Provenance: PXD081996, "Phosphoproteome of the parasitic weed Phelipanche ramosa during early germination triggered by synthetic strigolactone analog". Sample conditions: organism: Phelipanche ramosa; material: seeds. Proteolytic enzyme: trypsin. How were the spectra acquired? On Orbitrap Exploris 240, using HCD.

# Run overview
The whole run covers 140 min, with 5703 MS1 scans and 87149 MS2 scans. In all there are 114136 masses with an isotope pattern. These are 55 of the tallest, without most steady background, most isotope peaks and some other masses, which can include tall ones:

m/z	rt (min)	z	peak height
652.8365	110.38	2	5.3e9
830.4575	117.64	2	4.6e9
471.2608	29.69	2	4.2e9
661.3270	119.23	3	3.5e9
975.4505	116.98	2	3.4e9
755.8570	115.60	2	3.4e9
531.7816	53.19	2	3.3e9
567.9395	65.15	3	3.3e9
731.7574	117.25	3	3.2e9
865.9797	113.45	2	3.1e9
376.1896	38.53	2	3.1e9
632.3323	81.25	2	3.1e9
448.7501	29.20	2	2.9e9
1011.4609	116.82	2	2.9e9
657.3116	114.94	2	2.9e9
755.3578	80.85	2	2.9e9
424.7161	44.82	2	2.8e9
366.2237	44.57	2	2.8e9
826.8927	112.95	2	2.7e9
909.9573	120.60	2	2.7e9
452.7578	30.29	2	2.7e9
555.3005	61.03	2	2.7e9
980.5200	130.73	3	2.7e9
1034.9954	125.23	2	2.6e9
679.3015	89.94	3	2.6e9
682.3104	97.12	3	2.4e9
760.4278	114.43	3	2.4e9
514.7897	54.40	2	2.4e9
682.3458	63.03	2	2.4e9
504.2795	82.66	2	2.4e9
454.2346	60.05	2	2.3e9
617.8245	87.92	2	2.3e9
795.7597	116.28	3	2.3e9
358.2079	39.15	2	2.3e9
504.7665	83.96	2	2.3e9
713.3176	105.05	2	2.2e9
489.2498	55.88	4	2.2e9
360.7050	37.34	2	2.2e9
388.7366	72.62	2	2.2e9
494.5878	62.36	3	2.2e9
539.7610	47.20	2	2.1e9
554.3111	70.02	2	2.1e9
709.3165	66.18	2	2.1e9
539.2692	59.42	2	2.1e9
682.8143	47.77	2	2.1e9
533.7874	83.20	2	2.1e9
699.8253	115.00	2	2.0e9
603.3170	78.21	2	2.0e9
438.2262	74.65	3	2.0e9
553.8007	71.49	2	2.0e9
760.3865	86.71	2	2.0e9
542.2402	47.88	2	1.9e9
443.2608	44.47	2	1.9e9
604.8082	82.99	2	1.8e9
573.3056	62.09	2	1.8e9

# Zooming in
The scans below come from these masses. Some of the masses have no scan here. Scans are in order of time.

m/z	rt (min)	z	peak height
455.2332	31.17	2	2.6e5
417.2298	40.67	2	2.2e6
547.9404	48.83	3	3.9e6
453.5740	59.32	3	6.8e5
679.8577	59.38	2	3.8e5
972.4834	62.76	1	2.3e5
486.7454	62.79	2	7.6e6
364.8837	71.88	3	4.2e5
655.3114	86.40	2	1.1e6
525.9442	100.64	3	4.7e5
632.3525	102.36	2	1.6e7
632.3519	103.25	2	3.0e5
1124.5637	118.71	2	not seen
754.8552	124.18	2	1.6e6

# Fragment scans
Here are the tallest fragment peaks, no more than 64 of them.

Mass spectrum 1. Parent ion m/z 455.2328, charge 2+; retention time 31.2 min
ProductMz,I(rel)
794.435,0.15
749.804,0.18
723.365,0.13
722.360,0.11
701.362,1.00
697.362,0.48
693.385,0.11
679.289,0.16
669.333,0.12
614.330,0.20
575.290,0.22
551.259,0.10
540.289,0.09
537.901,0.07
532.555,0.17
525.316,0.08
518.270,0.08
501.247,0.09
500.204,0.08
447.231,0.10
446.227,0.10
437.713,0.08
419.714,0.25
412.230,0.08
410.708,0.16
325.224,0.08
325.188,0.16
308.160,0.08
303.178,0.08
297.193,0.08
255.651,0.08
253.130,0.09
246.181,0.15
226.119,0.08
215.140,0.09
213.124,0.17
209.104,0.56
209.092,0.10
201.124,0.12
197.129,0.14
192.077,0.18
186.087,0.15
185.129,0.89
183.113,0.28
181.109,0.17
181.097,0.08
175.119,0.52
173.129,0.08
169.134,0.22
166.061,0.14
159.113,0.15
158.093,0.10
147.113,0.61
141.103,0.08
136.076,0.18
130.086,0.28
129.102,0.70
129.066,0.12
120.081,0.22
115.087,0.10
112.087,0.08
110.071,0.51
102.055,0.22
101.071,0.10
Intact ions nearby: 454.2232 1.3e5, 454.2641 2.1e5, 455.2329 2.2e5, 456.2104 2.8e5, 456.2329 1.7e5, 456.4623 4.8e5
Fragment assignments:
175.12: y1
501.25: y3
614.33: y4
701.36: y5
419.71: y6++
209.10: b2
158.09: y1-NH3
410.71: y6-H2O++
181.11: a2
446.23: parent-H2O++
110.07: immonium H
112.09: immonium R-NH3
136.08: immonium Y
Call: AHSIYYR
Confidence in the match: 0.85
Competing matches: nothing close

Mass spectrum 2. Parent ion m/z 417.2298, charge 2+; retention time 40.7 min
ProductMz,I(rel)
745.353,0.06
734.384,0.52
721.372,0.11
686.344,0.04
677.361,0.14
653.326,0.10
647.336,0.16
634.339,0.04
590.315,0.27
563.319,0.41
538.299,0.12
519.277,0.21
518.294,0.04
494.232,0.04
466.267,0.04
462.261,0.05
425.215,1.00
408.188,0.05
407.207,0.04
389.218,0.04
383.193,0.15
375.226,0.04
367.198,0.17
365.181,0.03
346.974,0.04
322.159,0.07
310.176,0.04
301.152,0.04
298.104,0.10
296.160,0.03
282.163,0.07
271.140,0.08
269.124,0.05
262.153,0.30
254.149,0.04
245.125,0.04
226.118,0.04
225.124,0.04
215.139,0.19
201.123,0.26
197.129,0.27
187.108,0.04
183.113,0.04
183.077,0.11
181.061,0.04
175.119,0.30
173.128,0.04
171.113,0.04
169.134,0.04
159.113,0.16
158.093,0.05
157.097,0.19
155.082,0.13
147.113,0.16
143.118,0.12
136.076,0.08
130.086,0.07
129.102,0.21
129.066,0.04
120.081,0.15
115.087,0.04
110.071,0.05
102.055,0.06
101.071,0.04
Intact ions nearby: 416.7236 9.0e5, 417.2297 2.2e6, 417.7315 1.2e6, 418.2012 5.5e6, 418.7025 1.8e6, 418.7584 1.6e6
Fragment assignments:
147.11: y1
310.18: y2
367.20: y3
466.27: y4
563.32: y5
282.16: y5++
677.36: y6
734.38: y7
157.10: b2
271.14: b3
130.09: y1-NH3
225.12: y4-NH3++
129.10: a2
254.15: int PVG
269.12: int GNP
136.08: immonium Y
Call: VGNPVGYK
Confidence in the match: 0.99
Competing matches: nothing close

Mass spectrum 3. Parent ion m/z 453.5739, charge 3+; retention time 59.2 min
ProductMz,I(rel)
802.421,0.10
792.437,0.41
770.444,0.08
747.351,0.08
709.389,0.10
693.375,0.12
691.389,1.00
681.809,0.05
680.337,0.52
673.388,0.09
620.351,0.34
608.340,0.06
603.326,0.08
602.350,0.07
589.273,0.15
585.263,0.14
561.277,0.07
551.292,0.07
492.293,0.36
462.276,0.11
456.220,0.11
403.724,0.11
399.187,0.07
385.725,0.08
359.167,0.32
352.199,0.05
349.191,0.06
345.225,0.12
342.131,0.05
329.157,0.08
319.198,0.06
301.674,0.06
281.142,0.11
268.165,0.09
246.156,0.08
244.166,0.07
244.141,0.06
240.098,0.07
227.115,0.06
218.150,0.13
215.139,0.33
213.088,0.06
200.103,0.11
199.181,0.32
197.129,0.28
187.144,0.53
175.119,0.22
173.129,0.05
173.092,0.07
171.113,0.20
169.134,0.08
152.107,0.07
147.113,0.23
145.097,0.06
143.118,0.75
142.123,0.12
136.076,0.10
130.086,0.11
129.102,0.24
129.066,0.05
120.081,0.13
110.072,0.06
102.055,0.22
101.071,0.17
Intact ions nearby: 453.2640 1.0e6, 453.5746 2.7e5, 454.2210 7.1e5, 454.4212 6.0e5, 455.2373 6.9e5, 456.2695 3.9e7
Fragment assignments:
147.11: y1
244.17: y4++
602.35: y5
673.39: y6
770.44: y7
385.73: y7++
329.16: b3
589.27: b5
129.10: y1-H2O
130.09: y1-NH3
244.14: a2
561.28: a5
101.07: immonium Q
136.08: immonium Y
Call: DRGPYPADQVIK
Confidence in the match: 0.90
Competing matches: nothing close

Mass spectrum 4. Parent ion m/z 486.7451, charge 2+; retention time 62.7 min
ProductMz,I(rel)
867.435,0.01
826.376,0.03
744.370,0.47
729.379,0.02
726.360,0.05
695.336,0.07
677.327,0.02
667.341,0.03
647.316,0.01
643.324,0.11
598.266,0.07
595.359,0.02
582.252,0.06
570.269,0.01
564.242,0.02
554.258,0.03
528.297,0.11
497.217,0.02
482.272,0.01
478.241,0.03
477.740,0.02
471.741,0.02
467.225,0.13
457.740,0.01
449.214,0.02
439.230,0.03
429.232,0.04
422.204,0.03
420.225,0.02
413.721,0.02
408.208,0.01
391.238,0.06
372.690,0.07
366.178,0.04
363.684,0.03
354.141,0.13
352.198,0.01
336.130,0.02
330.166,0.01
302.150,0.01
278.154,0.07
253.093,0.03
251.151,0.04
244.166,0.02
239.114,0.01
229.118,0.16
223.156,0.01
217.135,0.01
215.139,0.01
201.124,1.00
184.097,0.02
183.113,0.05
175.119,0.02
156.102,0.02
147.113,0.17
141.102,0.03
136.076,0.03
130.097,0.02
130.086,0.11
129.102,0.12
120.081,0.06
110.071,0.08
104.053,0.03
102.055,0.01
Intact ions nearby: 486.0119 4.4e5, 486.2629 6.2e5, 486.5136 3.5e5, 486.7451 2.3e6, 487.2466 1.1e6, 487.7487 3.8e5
Fragment assignments:
147.11: y1
278.15: y2
391.24: y3
528.30: y4
643.32: y5
744.37: y6
372.69: y6++
429.23: y7++
229.12: b2
330.17: b3
582.25: b5
695.34: b6
826.38: b7
129.10: y1-H2O
130.09: y1-NH3
726.36: y6-H2O
363.68: y6-H2O++
420.23: y7-H2O++
564.24: b5-H2O
677.33: b6-H2O
201.12: a2
554.26: a5
667.34: a6
477.74: parent-H2O++
215.14: int LT
223.16: int HL-CO
251.15: int HL
253.09: int DH
336.13: int TDH-H2O
354.14: int TDH
366.18: int DHL
467.23: int LTDH
497.22: int DHLM
104.05: immonium M
110.07: immonium H
478.24: parent-H2O++ M+1
Call: DLTDHLMK
Confidence in the match: 0.99
Competing matches: nothing close

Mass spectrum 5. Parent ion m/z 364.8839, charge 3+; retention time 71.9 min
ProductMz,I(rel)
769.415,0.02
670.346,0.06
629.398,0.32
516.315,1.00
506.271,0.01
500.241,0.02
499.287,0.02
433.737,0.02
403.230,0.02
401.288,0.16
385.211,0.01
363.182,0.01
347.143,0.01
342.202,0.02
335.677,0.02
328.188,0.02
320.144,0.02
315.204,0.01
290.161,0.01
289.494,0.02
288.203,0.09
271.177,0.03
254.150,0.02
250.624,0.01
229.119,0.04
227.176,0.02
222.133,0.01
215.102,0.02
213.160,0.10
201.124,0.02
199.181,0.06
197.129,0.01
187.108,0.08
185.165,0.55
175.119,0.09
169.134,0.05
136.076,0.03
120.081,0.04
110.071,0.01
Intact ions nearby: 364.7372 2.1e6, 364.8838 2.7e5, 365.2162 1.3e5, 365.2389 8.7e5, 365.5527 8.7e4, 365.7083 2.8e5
Fragment assignments:
175.12: y1
363.18: y3
500.24: y4
250.62: y4++
670.35: y6
335.68: y6++
769.42: y7
385.21: y7++
433.74: y8++
289.49: y8+++
227.18: b2
199.18: a2
110.07: immonium H
Call: ILPVGIHMGR
Confidence in the match: 0.90
Competing matches: nothing close

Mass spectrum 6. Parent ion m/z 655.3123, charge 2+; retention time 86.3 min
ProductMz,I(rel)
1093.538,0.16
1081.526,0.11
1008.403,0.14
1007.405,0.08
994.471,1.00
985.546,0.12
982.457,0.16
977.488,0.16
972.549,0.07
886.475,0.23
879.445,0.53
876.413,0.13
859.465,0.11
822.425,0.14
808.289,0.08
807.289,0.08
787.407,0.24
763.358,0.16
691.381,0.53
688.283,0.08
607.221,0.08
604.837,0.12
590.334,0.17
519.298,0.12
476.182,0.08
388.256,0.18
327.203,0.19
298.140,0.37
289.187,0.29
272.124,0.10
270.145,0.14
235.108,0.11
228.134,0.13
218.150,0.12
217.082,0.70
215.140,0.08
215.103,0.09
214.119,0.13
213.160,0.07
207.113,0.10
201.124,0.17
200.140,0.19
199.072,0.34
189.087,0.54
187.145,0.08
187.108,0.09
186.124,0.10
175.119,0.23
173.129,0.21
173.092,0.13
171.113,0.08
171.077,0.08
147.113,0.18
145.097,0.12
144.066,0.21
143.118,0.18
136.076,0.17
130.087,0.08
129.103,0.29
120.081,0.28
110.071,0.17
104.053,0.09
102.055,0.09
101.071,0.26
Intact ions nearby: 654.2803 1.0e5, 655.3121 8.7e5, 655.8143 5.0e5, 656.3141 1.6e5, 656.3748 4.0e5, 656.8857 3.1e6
Fragment assignments:
147.11: y1
218.15: y2
289.19: y3
388.26: y4
519.30: y5
590.33: y6
691.38: y7
822.43: y8
879.45: y9
994.47: y10
1093.54: y11
217.08: b2
129.10: y1-H2O
130.09: y1-NH3
200.14: y2-H2O
201.12: y2-NH3
199.07: b2-H2O
298.14: b3-H2O
189.09: a2
143.12: int VA-CO
145.10: int TA-CO
171.11: int VA
173.09: int TA
187.11: int VD-CO
215.10: int VD
272.12: int VDG
104.05: immonium M
Call: DTVDGMTAMVAAK
Confidence in the match: 0.99
Competing matches: nothing close

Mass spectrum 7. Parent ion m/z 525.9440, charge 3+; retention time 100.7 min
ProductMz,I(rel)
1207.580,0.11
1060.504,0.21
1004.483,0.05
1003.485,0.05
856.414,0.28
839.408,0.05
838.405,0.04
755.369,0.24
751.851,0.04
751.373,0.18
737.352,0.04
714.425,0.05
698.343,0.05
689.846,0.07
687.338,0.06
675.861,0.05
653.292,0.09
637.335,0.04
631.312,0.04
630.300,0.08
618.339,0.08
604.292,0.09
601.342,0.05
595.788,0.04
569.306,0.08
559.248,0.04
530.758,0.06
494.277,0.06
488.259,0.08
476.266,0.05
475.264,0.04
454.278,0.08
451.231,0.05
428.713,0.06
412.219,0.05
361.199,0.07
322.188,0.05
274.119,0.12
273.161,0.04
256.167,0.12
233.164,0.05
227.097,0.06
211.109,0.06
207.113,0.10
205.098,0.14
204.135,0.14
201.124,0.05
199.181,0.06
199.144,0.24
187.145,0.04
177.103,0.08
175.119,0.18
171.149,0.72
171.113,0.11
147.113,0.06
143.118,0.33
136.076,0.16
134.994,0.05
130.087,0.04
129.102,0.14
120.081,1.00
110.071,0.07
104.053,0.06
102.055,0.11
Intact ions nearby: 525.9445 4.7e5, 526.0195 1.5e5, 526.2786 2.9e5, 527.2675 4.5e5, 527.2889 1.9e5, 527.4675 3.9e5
Fragment assignments:
147.11: y1
204.14: y2
454.28: y4
569.31: y5
698.34: y6
755.37: y7
856.41: y8
428.71: y8++
1003.49: y9
1060.50: y10
530.76: y10++
1207.58: y11
604.29: y11++
199.14: b2
256.17: b3
630.30: b12++
129.10: y1-H2O
130.09: y1-NH3
737.35: y7-H2O
838.41: y8-H2O
171.15: a2
143.12: int GI-CO
171.11: int GI
177.10: int FG-CO
205.10: int FG
102.06: immonium E
110.07: immonium H
120.08: immonium F
1004.48: y9 M+1
Call: VVGIFGFTGEDHIGK
Confidence in the match: 0.99
Competing matches: nothing close

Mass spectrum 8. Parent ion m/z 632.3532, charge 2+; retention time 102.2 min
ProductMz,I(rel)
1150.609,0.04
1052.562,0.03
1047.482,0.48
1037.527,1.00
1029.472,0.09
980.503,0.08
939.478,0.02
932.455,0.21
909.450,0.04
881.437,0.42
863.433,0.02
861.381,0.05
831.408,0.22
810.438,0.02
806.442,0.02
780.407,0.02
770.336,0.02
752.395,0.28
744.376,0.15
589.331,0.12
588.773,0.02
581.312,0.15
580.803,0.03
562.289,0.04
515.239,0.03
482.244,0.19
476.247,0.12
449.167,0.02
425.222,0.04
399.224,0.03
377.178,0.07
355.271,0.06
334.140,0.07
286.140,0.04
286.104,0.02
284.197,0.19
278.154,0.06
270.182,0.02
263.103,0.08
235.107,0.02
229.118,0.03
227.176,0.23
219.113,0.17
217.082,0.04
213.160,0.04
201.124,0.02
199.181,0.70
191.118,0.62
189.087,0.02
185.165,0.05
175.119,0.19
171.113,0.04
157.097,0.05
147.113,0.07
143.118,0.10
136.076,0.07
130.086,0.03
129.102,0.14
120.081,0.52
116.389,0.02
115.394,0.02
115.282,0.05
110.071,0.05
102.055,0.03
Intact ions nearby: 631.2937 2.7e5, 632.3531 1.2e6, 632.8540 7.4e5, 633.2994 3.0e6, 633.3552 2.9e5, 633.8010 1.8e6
Fragment assignments:
175.12: y1
377.18: y3
476.25: y4
589.33: y5
752.40: y6
881.44: y7
980.50: y8
1037.53: y9
1150.61: y10
227.18: b2
284.20: b3
863.43: y7-H2O
482.24: y8-NH3++
199.18: a2
129.10: int GV-CO
143.12: int IG-CO
157.10: int GV
171.11: int IG
185.17: int IV-CO
201.12: int VE-CO
213.16: int IV
229.12: int VE
270.18: int IGV
286.14: int GVE
399.22: int IGVE
102.06: immonium E
136.08: immonium Y
Call: LIGVEYIVSDR
Confidence in the match: 0.99
Competing matches: nothing close

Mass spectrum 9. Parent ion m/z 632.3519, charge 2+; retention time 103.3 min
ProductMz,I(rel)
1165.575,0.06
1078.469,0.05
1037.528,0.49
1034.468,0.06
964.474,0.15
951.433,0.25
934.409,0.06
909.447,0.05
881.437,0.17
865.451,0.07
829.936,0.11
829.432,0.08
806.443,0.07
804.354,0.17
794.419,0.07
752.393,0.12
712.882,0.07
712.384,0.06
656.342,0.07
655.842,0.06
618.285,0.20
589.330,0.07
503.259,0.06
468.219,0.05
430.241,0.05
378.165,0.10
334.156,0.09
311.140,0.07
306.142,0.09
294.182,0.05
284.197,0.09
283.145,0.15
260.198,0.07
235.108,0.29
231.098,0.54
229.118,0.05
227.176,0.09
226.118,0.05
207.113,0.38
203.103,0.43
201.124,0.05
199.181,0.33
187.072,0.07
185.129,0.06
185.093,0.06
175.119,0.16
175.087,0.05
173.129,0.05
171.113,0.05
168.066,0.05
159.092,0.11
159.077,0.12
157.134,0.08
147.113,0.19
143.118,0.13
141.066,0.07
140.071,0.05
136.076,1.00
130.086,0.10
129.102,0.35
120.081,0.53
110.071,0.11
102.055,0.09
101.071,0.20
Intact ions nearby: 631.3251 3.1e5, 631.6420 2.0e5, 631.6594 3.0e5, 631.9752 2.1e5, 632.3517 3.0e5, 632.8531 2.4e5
Same precursor as scan 8. The peaks in common include scan 8's b2, b3, y1, y5, y6, y7 and y9.
Fragment assignments:
175.12: y1
589.33: y5
752.39: y6
881.44: y7
1037.53: y9
227.18: b2
284.20: b3
199.18: a2
102.06: immonium E
136.08: immonium Y
Call: LIGVEYIVSDR
Confidence in the match: 0.99
Competing matches: nothing close

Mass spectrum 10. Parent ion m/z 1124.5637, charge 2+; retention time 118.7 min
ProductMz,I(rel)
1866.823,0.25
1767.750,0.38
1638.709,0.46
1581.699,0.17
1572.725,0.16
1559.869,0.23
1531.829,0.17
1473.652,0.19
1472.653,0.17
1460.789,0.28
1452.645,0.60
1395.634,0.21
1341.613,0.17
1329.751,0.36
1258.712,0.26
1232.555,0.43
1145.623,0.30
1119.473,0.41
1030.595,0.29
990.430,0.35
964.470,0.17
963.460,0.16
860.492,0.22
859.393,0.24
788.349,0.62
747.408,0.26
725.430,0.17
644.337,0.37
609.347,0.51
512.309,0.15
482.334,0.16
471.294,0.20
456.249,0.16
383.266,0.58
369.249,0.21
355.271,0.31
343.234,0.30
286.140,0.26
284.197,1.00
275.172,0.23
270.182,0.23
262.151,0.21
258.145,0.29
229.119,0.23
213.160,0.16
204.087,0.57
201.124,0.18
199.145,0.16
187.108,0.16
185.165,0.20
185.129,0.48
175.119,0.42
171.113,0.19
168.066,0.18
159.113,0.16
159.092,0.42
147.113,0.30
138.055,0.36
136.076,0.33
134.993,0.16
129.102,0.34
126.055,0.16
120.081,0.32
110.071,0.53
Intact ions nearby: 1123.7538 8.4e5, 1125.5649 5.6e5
Fragment assignments:
147.11: y1
343.23: y3
471.29: y5
747.41: y7
860.49: y8
1030.60: y10
1145.62: y11
1258.71: y12
1329.75: y13
1460.79: y14
1531.83: y15
187.11: b2
788.35: b8
990.43: b10
129.10: y1-H2O
159.11: a2
284.20: int GIL
286.14: int LDG
120.08: immonium F
Call: SVEEASNAMALDGILFEGAPVK
Confidence in the match: 0.99
Competing matches: nothing close

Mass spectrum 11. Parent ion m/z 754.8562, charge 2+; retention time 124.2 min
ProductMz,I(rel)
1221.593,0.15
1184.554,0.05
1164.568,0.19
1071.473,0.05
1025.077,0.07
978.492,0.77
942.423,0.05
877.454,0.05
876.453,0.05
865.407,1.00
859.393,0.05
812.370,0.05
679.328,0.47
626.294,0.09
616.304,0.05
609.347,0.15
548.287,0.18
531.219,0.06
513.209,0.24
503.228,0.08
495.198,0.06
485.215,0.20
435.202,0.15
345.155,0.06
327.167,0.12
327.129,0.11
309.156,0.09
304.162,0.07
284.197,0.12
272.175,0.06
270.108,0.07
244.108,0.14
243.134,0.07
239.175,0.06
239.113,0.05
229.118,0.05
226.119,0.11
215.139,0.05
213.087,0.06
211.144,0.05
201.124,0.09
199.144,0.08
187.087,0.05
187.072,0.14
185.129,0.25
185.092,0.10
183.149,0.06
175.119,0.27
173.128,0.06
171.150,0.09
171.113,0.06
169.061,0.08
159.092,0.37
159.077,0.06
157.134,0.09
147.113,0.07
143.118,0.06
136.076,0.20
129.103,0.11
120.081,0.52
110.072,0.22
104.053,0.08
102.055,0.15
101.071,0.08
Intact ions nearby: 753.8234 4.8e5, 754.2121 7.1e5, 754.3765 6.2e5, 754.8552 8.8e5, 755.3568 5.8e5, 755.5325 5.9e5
Fragment assignments:
175.12: y1
304.16: y2
435.20: y3
548.29: y4
679.33: y5
865.41: y6
978.49: y7
1164.57: y8
1221.59: y9
187.07: b2
531.22: b5
169.06: b2-H2O
270.11: b3-H2O
327.13: b4-H2O
513.21: b5-H2O
626.29: b6-H2O
812.37: b7-H2O
102.06: a1
159.08: a2
503.23: a5
244.11: int GW
345.16: int TGW
104.05: immonium M
159.09: immonium W
Call: EGTGWLWMIMER
Confidence in the match: 0.99
Competing matches: nothing close

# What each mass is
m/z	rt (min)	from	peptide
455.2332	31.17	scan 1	AHSIYYR
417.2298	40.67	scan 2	VGNPVGYK
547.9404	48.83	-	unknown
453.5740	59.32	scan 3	DRGPYPADQVIK
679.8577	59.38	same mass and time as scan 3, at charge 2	DRGPYPADQVIK
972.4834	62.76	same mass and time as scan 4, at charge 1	DLTDHLMK
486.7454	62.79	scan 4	DLTDHLMK
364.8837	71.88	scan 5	ILPVGIHMGR
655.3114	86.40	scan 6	DTVDGMTAMVAAK
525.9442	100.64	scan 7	VVGIFGFTGEDHIGK
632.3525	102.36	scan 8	LIGVEYIVSDR
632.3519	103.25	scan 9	LIGVEYIVSDR
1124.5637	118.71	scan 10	SVEEASNAMALDGILFEGAPVK
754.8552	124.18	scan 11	EGTGWLWMIMER